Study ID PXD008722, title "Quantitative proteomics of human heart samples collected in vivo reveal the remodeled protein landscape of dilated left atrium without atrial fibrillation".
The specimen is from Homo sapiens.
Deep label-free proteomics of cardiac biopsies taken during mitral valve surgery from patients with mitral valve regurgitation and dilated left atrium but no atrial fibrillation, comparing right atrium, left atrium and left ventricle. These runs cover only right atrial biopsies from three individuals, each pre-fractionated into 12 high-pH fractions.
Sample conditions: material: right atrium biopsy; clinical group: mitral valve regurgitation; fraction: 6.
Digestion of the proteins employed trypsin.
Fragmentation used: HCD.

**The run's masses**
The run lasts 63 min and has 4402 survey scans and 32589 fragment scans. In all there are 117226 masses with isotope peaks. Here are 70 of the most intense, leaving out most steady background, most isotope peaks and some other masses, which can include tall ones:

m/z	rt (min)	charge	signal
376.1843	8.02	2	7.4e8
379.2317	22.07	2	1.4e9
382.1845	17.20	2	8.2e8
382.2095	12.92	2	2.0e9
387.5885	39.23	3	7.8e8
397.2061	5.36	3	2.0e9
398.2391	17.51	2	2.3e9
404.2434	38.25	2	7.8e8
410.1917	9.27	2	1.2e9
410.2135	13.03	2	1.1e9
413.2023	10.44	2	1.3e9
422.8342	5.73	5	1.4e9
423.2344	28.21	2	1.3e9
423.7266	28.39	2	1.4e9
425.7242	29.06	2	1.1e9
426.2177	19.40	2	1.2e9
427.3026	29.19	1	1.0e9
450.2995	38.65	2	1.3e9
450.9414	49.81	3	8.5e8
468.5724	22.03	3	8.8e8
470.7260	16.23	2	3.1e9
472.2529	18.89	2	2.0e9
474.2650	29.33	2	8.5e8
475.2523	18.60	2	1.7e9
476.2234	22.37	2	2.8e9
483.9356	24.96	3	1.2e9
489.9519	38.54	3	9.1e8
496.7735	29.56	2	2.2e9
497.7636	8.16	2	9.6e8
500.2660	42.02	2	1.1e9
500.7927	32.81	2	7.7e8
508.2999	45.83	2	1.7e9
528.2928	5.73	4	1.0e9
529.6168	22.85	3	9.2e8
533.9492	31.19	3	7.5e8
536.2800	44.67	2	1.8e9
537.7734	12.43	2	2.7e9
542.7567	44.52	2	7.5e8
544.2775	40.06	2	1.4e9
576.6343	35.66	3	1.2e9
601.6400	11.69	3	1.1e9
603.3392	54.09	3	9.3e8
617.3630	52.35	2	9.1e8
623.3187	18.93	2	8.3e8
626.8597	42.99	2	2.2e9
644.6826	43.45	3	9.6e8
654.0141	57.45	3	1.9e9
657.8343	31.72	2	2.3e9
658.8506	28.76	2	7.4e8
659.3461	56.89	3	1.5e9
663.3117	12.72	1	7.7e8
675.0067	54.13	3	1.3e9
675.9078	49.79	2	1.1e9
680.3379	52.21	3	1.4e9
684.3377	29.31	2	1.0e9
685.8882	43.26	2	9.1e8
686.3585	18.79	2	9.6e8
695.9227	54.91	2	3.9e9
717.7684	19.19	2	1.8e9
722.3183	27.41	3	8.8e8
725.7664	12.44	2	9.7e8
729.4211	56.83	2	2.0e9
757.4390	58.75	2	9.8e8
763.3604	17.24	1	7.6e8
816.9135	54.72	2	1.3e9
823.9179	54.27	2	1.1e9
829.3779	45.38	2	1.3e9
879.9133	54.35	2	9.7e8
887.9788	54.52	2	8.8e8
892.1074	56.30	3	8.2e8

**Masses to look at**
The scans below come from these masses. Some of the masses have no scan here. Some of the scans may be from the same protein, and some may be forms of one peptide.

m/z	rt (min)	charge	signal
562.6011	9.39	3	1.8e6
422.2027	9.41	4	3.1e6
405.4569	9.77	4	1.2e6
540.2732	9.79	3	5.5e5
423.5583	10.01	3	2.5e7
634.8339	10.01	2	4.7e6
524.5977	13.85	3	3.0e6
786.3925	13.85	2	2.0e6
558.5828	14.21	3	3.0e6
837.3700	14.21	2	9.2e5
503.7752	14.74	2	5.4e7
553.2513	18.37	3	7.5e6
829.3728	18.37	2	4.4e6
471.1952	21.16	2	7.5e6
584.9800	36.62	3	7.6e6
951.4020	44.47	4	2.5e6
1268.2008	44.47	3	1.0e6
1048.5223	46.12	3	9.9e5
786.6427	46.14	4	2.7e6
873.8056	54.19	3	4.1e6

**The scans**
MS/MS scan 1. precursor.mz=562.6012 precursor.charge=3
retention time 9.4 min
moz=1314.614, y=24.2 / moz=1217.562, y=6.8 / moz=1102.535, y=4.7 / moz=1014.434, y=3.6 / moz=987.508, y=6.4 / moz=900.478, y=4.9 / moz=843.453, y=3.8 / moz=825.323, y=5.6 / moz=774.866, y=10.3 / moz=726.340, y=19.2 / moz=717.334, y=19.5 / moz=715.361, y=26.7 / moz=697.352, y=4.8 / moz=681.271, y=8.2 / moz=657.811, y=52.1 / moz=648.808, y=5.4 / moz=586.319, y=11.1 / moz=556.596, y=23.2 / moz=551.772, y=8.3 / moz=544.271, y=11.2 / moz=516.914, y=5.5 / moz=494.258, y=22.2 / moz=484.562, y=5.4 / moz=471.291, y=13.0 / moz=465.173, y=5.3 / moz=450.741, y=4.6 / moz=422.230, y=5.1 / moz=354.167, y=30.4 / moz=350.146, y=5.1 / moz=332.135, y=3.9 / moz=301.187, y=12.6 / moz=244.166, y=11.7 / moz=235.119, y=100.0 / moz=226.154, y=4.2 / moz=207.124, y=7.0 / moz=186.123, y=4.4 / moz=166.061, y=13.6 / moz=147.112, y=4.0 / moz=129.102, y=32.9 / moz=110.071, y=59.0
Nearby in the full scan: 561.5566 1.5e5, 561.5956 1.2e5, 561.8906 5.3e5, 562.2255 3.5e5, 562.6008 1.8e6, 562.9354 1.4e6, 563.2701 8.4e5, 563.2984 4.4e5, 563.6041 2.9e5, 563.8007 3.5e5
Peaks accounted for:
147.112 → y1 +K
244.166 → y2 +P
301.187 → y3 +G
471.291 → y5 +GL
586.319 → y6 +D
715.361 → y7 +E
843.453 → y8 +K
422.230 → y8^2
900.478 → y9 +G
450.741 → y9^2
987.508 → y10 +S
494.258 → y10^2
1102.535 → y11 +D
551.772 → y11^2
1217.562 → y12 +D
1314.614 → y13 +P
657.811 → y13^2
726.340 → y14^2 +H
484.562 → y14^3
774.866 → y15^2 +P
516.914 → y15^3
235.119 → b2 +HP
350.146 → b6^2
129.102 → y1-18
226.154 → y2-18
697.352 → y7-18
648.808 → y13-18^2
717.334 → y14-18^2
354.167 → b3-18
681.271 → b6-18
825.323 → b8-18
207.124 → a2
556.596 → p-18^3
186.123 → int. GK
465.173 → int. HPDD
110.071 → Imm-H
Top hit: HPHPDDSGKEDGLGPK 99%

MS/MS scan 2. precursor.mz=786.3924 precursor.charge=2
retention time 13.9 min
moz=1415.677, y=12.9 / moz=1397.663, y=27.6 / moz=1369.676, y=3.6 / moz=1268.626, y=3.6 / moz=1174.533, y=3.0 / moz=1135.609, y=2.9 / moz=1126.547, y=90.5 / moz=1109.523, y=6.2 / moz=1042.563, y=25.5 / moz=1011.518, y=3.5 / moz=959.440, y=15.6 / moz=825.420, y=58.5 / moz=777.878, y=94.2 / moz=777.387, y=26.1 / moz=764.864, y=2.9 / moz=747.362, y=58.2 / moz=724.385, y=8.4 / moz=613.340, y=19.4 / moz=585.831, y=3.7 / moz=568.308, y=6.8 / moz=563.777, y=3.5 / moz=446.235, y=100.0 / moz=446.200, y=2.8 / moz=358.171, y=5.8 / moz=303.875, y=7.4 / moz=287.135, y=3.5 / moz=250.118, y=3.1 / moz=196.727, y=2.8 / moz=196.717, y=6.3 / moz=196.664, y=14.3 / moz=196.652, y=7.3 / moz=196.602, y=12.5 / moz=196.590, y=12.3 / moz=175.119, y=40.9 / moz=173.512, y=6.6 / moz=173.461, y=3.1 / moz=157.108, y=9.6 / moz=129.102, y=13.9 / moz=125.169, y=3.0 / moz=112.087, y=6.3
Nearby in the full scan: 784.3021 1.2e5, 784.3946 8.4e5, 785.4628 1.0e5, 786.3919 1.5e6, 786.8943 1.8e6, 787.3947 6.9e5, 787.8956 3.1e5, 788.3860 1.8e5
Peaks accounted for:
175.119 → y1 +R
446.235 → y4 +AAE
747.362 → y7 +SVD
959.440 → y9 +PD
1174.533 → y11 +SQ
1415.677 → y14 +AVA
613.340 → b6
825.420 → b8 +PD
1011.518 → b10 +SV
1126.547 → b11 +D
563.777 → b11^2
1268.626 → b13 +AA
1397.663 → b14 +E
157.108 → y1-18
287.135 → y2-17
358.171 → y3-17
1109.523 → b11-17
1369.676 → a14
777.387 → p-18^2
777.878 → p-17^2
112.087 → Imm-R-17
Top hit: RAVASQPDSVDAAER 99%

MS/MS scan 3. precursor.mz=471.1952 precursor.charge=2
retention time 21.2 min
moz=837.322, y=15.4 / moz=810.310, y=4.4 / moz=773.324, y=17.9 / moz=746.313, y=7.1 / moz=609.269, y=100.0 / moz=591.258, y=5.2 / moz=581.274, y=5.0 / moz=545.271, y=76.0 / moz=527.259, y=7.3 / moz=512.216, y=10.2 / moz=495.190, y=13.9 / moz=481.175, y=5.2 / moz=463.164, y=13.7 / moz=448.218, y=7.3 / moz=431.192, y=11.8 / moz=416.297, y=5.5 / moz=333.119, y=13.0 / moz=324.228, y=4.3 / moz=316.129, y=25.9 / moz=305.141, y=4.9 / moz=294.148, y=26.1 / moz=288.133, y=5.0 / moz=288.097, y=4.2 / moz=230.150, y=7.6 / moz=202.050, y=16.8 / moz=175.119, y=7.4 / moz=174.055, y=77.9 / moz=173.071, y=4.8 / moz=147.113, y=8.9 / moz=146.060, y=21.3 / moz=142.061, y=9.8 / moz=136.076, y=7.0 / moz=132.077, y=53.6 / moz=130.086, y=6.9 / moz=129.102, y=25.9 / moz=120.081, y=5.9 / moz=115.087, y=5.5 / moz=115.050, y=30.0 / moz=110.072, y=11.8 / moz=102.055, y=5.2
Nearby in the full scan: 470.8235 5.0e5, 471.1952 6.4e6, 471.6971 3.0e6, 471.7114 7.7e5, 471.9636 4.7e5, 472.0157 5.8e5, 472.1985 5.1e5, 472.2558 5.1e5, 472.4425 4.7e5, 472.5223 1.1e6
Peaks accounted for:
175.119 → y1 +R
609.269 → y5
305.141 → y5^2
333.119 → b3 +NMS
545.271 → y5-64
591.258 → y5-18
810.310 → y7-17
102.055 → Imm-E
Top hit: NMSASEM[Oxidation]R 70%

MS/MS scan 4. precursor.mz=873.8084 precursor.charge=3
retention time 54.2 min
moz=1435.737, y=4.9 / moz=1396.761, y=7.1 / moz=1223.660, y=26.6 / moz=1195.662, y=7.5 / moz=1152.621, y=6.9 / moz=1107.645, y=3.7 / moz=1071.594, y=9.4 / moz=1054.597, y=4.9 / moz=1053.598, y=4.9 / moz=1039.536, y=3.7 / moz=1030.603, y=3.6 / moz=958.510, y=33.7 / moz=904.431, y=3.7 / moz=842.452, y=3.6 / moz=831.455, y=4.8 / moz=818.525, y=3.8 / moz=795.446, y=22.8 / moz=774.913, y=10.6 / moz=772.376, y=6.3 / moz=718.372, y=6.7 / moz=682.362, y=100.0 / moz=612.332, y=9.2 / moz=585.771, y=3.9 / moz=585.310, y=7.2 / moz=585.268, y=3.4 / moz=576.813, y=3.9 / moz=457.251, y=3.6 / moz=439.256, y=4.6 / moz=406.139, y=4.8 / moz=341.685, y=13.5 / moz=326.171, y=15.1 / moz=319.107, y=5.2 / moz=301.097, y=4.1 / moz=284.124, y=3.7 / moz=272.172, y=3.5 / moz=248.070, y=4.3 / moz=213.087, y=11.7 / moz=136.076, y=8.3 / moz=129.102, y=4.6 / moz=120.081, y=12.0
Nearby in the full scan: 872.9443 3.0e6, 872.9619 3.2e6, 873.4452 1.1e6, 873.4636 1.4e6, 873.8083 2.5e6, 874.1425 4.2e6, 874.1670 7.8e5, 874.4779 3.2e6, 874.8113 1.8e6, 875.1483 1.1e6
Peaks accounted for:
272.172 → y2 +PR
457.251 → y4 +GQ
585.310 → y6 +GA
682.362 → y7 +P
341.685 → y7^2
795.446 → y8 +L
958.510 → y9 +Y
1071.594 → y10 +L
1396.761 → y13 +PDL
1107.645 → y21^2
248.070 → b2 +C[Carbamidomethyl]S
319.107 → b3 +A
406.139 → b4 +S
772.376 → b7 +PLR
1039.536 → b10 +PGL
1152.621 → b11 +L
576.813 → b11^2
1223.660 → b12 +A
612.332 → b12^2
1435.737 → b14 +PD
718.372 → b14^2
774.913 → b15^2 +L
831.455 → b16^2 +L
301.097 → b3-18
1195.662 → a12
213.087 → int. PD
284.124 → int. APD
326.171 → int. PDL
439.256 → int. PDLL
136.076 → Imm-Y
Top hit: C[Carbamidomethyl]SASPLRPGLLAPDLLYLPGAGQPR 99%

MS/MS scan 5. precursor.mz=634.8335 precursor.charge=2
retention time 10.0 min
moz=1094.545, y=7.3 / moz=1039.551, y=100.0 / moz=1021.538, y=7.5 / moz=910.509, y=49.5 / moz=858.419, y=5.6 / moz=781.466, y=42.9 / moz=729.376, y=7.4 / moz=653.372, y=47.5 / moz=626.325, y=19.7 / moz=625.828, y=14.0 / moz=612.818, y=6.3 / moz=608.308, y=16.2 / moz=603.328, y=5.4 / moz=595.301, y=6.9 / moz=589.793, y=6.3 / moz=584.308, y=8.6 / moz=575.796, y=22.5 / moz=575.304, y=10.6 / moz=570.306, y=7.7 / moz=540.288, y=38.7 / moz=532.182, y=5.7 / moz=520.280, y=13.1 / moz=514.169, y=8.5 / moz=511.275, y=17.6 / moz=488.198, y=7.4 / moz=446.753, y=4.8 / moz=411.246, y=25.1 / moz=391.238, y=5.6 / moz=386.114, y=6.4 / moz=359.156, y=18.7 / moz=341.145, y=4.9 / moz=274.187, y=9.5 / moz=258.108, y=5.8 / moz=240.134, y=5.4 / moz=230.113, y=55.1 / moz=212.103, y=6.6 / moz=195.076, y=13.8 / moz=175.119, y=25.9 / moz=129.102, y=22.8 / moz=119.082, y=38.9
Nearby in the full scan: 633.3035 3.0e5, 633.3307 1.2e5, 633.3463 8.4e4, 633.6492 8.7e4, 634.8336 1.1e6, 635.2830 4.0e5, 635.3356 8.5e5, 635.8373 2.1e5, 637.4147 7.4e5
Peaks accounted for:
175.119 → y1 +R
274.187 → y2 +V
411.246 → y3 +H
540.288 → y4 +E
653.372 → y5 +L
781.466 → y6 +K
391.238 → y6^2
910.509 → y7 +E
1039.551 → y8 +E
520.280 → y8^2
584.308 → y9^2 +Q
230.113 → b2 +TQ
359.156 → b3 +E
488.198 → b4 +E
729.376 → b6 +KL
858.419 → b7 +E
1094.545 → b9 +HV
446.753 → y7-18^2
1021.538 → y8-18
511.275 → y8-18^2
575.304 → y9-18^2
575.796 → y9-17^2
212.103 → b2-18
341.145 → b3-18
625.828 → p-18^2
626.325 → p-17^2
258.108 → int. QE
Top hit: TQEEKLEHVR 99%

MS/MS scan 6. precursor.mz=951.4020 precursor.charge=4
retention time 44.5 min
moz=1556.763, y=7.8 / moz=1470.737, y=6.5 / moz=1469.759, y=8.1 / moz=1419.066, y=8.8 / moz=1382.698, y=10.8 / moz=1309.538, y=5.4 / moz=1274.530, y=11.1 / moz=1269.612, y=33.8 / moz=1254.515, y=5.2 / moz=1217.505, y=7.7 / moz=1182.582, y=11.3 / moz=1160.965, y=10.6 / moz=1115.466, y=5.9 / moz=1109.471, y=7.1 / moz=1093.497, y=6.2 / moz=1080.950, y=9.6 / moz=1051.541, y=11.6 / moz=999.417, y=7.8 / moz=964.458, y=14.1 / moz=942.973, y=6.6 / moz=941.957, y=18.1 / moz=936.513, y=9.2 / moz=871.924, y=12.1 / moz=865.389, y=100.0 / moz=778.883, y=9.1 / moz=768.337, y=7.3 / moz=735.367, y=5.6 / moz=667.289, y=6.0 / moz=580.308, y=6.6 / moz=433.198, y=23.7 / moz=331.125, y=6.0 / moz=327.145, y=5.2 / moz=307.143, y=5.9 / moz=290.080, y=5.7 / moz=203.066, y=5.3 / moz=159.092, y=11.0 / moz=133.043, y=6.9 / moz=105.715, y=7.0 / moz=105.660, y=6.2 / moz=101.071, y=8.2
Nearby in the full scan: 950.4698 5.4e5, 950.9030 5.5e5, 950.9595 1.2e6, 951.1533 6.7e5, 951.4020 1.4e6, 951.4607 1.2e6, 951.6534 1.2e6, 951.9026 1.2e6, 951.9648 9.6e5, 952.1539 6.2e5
Peaks accounted for:
307.143 → y2 +C[Carbamidomethyl]K
667.289 → y5 +C[Carbamidomethyl]SL
768.337 → y6 +T
865.389 → y7 +P
433.198 → y7^2
964.458 → y8 +V
1093.497 → y9 +E
203.066 → b2 +SD
331.125 → b3 +Q
999.417 → b16^2
1080.950 → b17^2 +Y
1160.965 → b18^2 +C[Carbamidomethyl]
1217.505 → b19^2 +L
1274.530 → b20^2 +N
1419.066 → b22^2 +C[Carbamidomethyl]E
290.080 → int. C[Carbamidomethyl]E
101.071 → Imm-Q
133.043 → Imm-C(cam)
Top hit: SDQPMC[Carbamidomethyl]EEHEEERINIYC[Carbamidomethyl]LNC[Carbamidomethyl]EVPTC[Carbamidomethyl]SLC[Carbamidomethyl]K with an M+2 precursor 90%

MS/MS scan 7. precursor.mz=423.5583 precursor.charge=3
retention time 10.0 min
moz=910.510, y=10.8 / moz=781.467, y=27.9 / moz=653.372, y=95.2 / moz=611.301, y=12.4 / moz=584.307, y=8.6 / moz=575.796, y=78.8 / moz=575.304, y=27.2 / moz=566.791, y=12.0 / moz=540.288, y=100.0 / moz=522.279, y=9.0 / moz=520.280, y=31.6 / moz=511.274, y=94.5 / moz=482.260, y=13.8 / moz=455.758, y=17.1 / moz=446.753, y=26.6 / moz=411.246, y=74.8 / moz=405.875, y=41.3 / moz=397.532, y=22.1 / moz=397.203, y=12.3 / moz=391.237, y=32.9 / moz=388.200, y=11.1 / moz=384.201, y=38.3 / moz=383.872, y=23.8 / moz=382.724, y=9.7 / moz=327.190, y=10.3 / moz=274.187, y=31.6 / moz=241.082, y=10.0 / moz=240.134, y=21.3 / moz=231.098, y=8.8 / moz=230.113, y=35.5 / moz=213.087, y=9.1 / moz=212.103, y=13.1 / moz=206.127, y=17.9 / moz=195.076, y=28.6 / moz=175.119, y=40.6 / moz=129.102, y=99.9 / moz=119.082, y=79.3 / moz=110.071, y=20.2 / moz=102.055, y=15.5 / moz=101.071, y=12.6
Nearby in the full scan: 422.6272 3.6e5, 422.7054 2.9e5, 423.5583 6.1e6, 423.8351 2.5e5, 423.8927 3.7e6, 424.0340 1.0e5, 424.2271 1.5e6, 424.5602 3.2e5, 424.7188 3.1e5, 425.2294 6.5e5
The same neutral mass as scan 5, at another charge and at about the same time. The peaks in common include that scan's y3, y4, y5, y6, y6^2, y7, y8^2 and y9^2.
Peaks accounted for:
175.119 → y1 +R
274.187 → y2 +V
411.246 → y3 +H
206.127 → y3^2
540.288 → y4 +E
653.372 → y5 +L
327.190 → y5^2
781.467 → y6 +K
391.237 → y6^2
910.510 → y7 +E
455.758 → y7^2
520.280 → y8^2 +E
584.307 → y9^2 +Q
230.113 → b2 +TQ
522.279 → y4-18
382.724 → y6-17^2
446.753 → y7-18^2
511.274 → y8-18^2
575.304 → y9-18^2
575.796 → y9-17^2
212.103 → b2-18
213.087 → b2-17
101.071 → Imm-Q
102.055 → Imm-E
110.071 → Imm-H
Top hit: TQEEKLEHVR 99%

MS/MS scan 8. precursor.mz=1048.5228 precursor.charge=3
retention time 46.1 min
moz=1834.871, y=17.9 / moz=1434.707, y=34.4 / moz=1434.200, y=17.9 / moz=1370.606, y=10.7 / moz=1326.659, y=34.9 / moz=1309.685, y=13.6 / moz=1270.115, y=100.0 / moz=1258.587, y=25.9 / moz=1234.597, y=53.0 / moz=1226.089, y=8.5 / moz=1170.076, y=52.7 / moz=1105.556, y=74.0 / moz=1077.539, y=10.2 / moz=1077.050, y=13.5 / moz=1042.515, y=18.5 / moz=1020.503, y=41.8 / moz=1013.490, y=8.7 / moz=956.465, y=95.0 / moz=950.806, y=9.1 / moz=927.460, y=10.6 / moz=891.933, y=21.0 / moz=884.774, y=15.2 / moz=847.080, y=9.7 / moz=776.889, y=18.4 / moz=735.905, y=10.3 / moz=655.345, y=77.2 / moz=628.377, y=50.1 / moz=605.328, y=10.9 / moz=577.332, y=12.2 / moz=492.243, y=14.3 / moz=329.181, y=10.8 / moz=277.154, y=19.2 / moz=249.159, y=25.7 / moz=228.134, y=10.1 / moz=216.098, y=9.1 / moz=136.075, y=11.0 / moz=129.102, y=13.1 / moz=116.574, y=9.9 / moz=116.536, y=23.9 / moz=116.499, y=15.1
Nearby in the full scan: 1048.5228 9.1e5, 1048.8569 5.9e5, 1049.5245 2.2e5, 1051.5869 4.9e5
Peaks accounted for:
628.377 → y6
1309.685 → y12
655.345 → y12^2
776.889 → y15^2 +GAD
891.933 → y17^2 +TE
1020.503 → y19^2 +KE
1077.050 → y20^2 +L
1105.556 → y21^2 +G
1170.076 → y22^2 +E
1234.597 → y23^2 +E
1270.115 → y24^2 +A
1326.659 → y25^2 +L
927.460 → y26^3 +Q
1434.200 → y27^2 +S
956.465 → y27^3
277.154 → b2 +YL
492.243 → b4 +SQ
605.328 → b5 +L
1834.871 → b17
1258.587 → b23^2
1226.089 → y23-17^2
249.159 → a2
577.332 → a5
1042.515 → p-18^3
216.098 → int. SQ
329.181 → int. LSQ
136.075 → Imm-Y
1434.707 → y27^2 13C
Top hit: YLSQLAEEGLKETEGADSPRPEDSGIVPR 90%

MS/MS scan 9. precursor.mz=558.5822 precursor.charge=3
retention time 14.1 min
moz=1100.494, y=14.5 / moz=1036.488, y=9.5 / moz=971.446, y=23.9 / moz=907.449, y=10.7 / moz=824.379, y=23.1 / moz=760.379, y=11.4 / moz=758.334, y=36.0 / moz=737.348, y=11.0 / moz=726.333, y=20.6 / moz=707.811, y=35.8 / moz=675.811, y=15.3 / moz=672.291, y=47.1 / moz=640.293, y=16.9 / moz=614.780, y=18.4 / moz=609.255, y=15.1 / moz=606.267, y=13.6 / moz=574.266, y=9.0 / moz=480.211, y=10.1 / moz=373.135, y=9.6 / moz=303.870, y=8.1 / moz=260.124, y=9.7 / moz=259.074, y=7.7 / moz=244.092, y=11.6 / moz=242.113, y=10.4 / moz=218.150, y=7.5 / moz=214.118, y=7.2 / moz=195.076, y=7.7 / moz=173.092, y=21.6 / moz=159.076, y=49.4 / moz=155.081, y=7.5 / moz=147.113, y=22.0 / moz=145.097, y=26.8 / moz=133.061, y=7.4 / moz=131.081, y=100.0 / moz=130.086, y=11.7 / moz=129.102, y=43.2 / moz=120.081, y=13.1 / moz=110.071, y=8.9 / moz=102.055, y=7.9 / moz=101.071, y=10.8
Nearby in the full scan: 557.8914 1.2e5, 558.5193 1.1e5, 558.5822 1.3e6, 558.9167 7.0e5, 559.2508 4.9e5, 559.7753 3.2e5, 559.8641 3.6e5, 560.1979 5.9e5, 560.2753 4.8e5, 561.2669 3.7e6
Peaks accounted for:
147.113 → y1 +K
218.150 → y2 +A
480.211 → y4 +DM[Oxidation]
609.255 → y5 +E
737.348 → y6 +K
824.379 → y7 +S
971.446 → y8 +F
1100.494 → y9 +E
614.780 → y10^2 +Q
672.291 → y11^2 +D
707.811 → y12^2 +A
758.334 → y13^2 +T
159.076 → b2 +SA
260.124 → b3 +T
129.102 → y1-18
130.086 → y1-17
760.379 → y7-64
907.449 → y8-64
1036.488 → y9-64
606.267 → y10-17^2
640.293 → y11-64^2
675.811 → y12-64^2
726.333 → y13-64^2
242.113 → b3-18
131.081 → a2
145.097 → int. AT-28
155.081 → int. AT-18
173.092 → int. AT
244.092 → int. DQ
373.135 → int. DQE
101.071 → Imm-Q
102.055 → Imm-E
120.081 → Imm-F
Top hit: SATADQEFSKEDM[Oxidation]AK 99%

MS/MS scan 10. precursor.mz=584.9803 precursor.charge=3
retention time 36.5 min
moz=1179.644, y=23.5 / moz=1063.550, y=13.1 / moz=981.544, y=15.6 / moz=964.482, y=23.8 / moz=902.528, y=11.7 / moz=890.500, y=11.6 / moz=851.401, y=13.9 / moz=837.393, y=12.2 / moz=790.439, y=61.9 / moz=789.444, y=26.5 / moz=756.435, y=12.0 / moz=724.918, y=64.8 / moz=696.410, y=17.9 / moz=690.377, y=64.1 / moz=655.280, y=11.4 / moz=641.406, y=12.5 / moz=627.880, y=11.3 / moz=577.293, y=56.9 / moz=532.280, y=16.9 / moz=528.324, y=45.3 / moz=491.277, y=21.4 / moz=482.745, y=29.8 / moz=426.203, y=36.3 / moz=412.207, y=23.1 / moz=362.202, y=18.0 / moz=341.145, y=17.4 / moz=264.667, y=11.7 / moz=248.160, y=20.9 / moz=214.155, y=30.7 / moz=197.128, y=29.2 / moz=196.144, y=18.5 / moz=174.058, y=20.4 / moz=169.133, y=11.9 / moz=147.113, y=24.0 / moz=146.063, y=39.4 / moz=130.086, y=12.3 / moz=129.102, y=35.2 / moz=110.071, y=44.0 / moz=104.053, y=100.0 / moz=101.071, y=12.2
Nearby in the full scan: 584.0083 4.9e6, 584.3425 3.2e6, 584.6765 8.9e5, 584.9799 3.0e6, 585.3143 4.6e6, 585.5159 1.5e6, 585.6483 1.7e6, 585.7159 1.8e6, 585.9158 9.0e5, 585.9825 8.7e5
Peaks accounted for:
147.113 → y1 +K
248.160 → y2 +T
362.202 → y3 +N
577.293 → y5 +SQ
690.377 → y6 +L
789.444 → y7 +V
902.528 → y8 +L
627.880 → y11^2 +RPV
696.410 → y12^2 +H
724.918 → y13^2 +G
790.439 → y14^2 +M
174.058 → b1 +[Acetyl]-M
655.280 → b5
851.401 → b7 +PV
426.203 → b7^2
964.482 → b8 +L
482.745 → b8^2
1063.550 → b9 +V
532.280 → b9^2
129.102 → y1-18
130.086 → y1-17
146.063 → a1
169.133 → int. PV-28
197.128 → int. PV
101.071 → Imm-Q
104.053 → Imm-M
110.071 → Imm-H
Top hit: [Acetyl]-MMGHRPVLVLSQNTK 99%

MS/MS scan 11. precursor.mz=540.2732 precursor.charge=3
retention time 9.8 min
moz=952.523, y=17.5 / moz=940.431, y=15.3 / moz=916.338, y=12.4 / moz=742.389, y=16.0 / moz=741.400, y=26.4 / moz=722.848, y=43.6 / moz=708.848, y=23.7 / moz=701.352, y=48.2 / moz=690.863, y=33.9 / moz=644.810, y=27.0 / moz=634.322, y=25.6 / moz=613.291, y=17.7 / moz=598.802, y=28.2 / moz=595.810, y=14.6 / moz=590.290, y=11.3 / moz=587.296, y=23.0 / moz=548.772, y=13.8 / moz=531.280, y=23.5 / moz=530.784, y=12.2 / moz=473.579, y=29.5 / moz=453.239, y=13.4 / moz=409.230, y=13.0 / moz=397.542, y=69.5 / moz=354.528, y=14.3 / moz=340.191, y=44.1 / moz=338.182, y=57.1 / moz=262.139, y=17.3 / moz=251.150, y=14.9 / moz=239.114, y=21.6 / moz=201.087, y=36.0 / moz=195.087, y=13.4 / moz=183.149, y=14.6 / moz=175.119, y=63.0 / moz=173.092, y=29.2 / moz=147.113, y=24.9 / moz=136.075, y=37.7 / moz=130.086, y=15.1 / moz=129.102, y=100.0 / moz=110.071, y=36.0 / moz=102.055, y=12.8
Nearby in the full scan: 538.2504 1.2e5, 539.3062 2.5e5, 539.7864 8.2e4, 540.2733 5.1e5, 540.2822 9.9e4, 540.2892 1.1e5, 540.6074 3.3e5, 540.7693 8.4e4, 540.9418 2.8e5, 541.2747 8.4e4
Peaks accounted for:
175.119 → y1 +R
409.230 → y3 +PH
340.191 → y6^2 +GGR
453.239 → y8^2 +PE
595.810 → y10^2 +ER
473.579 → y12^3 +LD
201.087 → b2 +AE
940.431 → b8
722.848 → b13^2
587.296 → y10-17^2
644.810 → y11-17^2
701.352 → y12-17^2
173.092 → a2
102.055 → Imm-E
110.071 → Imm-H
Top hit: AELDERPEGGRPHR 99%

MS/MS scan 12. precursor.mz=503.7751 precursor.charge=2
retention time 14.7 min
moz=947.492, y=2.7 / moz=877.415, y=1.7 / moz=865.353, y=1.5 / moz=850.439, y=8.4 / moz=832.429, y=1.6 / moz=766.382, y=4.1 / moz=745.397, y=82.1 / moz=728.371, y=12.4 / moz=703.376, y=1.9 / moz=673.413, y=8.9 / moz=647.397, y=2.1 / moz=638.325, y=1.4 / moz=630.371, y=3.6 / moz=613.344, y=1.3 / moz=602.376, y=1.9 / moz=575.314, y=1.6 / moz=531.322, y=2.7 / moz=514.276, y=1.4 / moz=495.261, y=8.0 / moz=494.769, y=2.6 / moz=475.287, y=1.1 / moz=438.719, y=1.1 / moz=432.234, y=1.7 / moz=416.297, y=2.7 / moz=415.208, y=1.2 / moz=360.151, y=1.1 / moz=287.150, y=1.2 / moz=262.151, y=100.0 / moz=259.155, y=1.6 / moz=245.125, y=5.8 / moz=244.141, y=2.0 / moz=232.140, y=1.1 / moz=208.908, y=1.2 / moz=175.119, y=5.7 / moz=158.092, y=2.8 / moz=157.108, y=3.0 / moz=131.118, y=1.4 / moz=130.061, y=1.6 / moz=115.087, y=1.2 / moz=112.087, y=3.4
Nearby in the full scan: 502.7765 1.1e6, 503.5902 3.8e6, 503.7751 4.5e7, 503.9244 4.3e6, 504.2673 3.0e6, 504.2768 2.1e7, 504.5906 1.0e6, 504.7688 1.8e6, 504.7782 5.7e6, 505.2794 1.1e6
Peaks accounted for:
175.119 → y1 +R
262.151 → y2 +S
575.314 → y5 +VVD
703.376 → y6 +Q
850.439 → y7 +F
432.234 → b3 +RFQ
630.371 → b5 +VV
745.397 → b6 +D
832.429 → b7 +S
157.108 → y1-18
158.092 → y1-17
244.141 → y2-18
245.125 → y2-17
360.151 → y3-17
287.150 → b2-17
415.208 → b3-17
514.276 → b4-17
613.344 → b5-17
728.371 → b6-17
602.376 → a5
494.769 → p-18^2
495.261 → p-17^2
112.087 → Imm-R-17
Top hit: RFQVVDSR 99%

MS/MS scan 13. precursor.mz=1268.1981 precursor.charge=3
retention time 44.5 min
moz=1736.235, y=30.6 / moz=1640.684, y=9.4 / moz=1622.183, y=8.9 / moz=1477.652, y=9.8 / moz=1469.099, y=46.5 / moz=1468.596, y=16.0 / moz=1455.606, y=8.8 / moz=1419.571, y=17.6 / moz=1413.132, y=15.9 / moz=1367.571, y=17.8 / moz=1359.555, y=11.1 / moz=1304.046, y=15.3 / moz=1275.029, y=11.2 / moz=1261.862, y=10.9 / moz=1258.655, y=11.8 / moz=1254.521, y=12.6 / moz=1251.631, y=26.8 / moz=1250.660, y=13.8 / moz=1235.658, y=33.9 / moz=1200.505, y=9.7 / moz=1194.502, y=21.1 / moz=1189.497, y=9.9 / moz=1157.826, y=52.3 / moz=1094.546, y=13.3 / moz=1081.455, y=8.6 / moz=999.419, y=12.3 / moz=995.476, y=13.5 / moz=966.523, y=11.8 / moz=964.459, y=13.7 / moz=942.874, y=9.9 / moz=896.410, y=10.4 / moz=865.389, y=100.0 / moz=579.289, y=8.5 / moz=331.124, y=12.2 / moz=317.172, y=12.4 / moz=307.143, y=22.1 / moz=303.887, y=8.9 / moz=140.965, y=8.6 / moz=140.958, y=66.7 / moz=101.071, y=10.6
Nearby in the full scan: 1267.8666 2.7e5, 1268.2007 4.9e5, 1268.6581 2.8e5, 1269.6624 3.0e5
Peaks accounted for:
307.143 → y2 +C[Carbamidomethyl]K
865.389 → y7
964.459 → y8 +V
1367.571 → y11 +NC[Carbamidomethyl]E
1640.684 → y13 +C[Carbamidomethyl]L
1413.132 → y22^2
1477.652 → y23^2 +E
1622.183 → y25^2 +C[Carbamidomethyl]E
1736.235 → y27^2 +PM
1157.826 → y27^3
1200.505 → y28^3 +Q
331.124 → b3 +SDQ
1081.455 → b17^2
1275.029 → b20^2 +C[Carbamidomethyl]LN
1419.571 → b22^2 +C[Carbamidomethyl]E
1469.099 → b23^2 +V
1261.862 → p-18^3
101.071 → Imm-Q
Top hit: SDQPMC[Carbamidomethyl]EEHEEERIN[Deamidated]IYC[Carbamidomethyl]LNC[Carbamidomethyl]EVPTC[Carbamidomethyl]SLC[Carbamidomethyl]K with an M+1 precursor 65%; SDQPMC[Carbamidomethyl]EEHEEERINIYC[Carbamidomethyl]LN[Deamidated]C[Carbamidomethyl]EVPTC[Carbamidomethyl]SLC[Carbamidomethyl]K with an M+1 precursor 15%; SDQPMC[Carbamidomethyl]EEHEEERINIYC[Carbamidomethyl]LNC[Carbamidomethyl]EVPTC[Carbamidomethyl]SLC[Carbamidomethyl]K with an M+2 precursor 10%

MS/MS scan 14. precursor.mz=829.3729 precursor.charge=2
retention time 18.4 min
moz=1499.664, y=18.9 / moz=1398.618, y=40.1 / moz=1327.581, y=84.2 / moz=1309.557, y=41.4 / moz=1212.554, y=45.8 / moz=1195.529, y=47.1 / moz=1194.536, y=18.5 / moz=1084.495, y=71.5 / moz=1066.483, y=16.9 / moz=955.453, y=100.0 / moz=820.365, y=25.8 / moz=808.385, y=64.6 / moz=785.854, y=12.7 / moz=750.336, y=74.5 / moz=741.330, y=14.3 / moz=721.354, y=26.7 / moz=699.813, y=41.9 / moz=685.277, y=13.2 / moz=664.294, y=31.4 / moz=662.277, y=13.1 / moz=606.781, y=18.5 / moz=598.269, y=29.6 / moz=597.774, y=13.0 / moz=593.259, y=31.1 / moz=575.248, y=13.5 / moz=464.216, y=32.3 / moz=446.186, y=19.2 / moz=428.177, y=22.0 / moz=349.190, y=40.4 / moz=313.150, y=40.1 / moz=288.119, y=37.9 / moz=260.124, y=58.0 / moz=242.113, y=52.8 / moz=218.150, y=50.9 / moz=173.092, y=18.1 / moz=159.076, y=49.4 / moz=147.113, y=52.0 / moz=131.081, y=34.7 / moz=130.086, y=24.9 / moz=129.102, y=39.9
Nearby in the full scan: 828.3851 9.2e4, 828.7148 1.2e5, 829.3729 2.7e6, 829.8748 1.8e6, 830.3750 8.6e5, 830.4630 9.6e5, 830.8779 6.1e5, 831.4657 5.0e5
Against scan 9, the neutral mass is about 15.99 Da lighter. The peaks in common include that scan's b2, b3, y1 and y2. Moved by the same mass: scan 9's y4 to 464.216, y5 to 593.259, y6 to 721.354, y7 to 808.385, y8 to 955.453.
Peaks accounted for:
147.113 → y1 +K
218.150 → y2 +A
349.190 → y3 +M
464.216 → y4 +D
593.259 → y5 +E
721.354 → y6 +K
808.385 → y7 +S
955.453 → y8 +F
1084.495 → y9 +E
1212.554 → y10 +Q
606.781 → y10^2
1327.581 → y11 +D
664.294 → y11^2
1398.618 → y12 +A
699.813 → y12^2
1499.664 → y13 +T
750.336 → y13^2
785.854 → y14^2 +A
159.076 → b2 +SA
260.124 → b3 +T
446.186 → b5 +AD
1194.536 → b11
1309.557 → b12 +D
129.102 → y1-18
130.086 → y1-17
575.248 → y5-18
1066.483 → y9-18
1195.529 → y10-17
598.269 → y10-17^2
741.330 → y13-18^2
242.113 → b3-18
313.150 → b4-18
428.177 → b5-18
685.277 → b7-18
131.081 → a2
820.365 → p-18^2
173.092 → int. AT
288.119 → int. TAD
Top hit: SATADQEFSKEDMAK 99%

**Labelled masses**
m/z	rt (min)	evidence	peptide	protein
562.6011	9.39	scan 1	HPHPDDSGKEDGLGPK	RBM20
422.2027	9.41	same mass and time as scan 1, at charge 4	HPHPDDSGKEDGLGPK	RBM20
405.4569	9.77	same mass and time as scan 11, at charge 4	AELDERPEGGRPHR	RBM20
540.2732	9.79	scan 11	AELDERPEGGRPHR	RBM20
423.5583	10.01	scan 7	TQEEKLEHVR	TRIM55
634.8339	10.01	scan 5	TQEEKLEHVR	TRIM55
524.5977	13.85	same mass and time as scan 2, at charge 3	RAVASQPDSVDAAER	PANK4
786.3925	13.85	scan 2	RAVASQPDSVDAAER	PANK4
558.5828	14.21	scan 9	SATADQEFSKEDM[Oxidation]AK	PANK4
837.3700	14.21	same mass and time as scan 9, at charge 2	SATADQEFSKEDM[Oxidation]AK	PANK4
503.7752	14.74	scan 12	RFQVVDSR	MPST
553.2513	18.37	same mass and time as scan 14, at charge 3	SATADQEFSKEDMAK	PANK4
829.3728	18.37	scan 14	SATADQEFSKEDMAK	PANK4
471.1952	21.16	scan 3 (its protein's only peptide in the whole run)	NMSASEM[Oxidation]R (uncertain)	SPAST, if the peptide is right (rests on one peptide)
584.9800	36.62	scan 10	[Acetyl]-MMGHRPVLVLSQNTK	CCT3
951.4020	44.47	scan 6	SDQPMC[Carbamidomethyl]EEHEEERINIYC[Carbamidomethyl]LNC[Carbamidomethyl]EVPTC[Carbamidomethyl]SLC[Carbamidomethyl]K with an M+2 precursor	TRIM55
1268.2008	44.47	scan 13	SDQPMC[Carbamidomethyl]EEHEEERIN[Deamidated]IYC[Carbamidomethyl]LNC[Carbamidomethyl]EVPTC[Carbamidomethyl]SLC[Carbamidomethyl]K with an M+1 precursor (uncertain)	TRIM55
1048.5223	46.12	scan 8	YLSQLAEEGLKETEGADSPRPEDSGIVPR	RBM20
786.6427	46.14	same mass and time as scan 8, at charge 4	YLSQLAEEGLKETEGADSPRPEDSGIVPR	RBM20
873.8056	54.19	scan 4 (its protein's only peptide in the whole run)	C[Carbamidomethyl]SASPLRPGLLAPDLLYLPGAGQPR	OBSCN (rests on one peptide)

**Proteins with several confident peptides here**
- Scans 1, 8 and 11: 3 peptides of RNA-binding protein 20 (RBM20, Q5T481). These scans cover residues 721-734, 795-810 and 1193-1221 of its 1227 residues.
- Scans 2, 9 and 14: 2 peptides of 4'-phosphopantetheine phosphatase (PANK4, Q9NVE7). These scans cover residues 279-293 and 462-476 of its 773 residues.
- Scans 5, 6, 7 and 13: 2 peptides of Tripartite motif-containing protein 55 (TRIM55, Q9BYV6). These scans cover residues 119-148 and 236-245 of its 548 residues.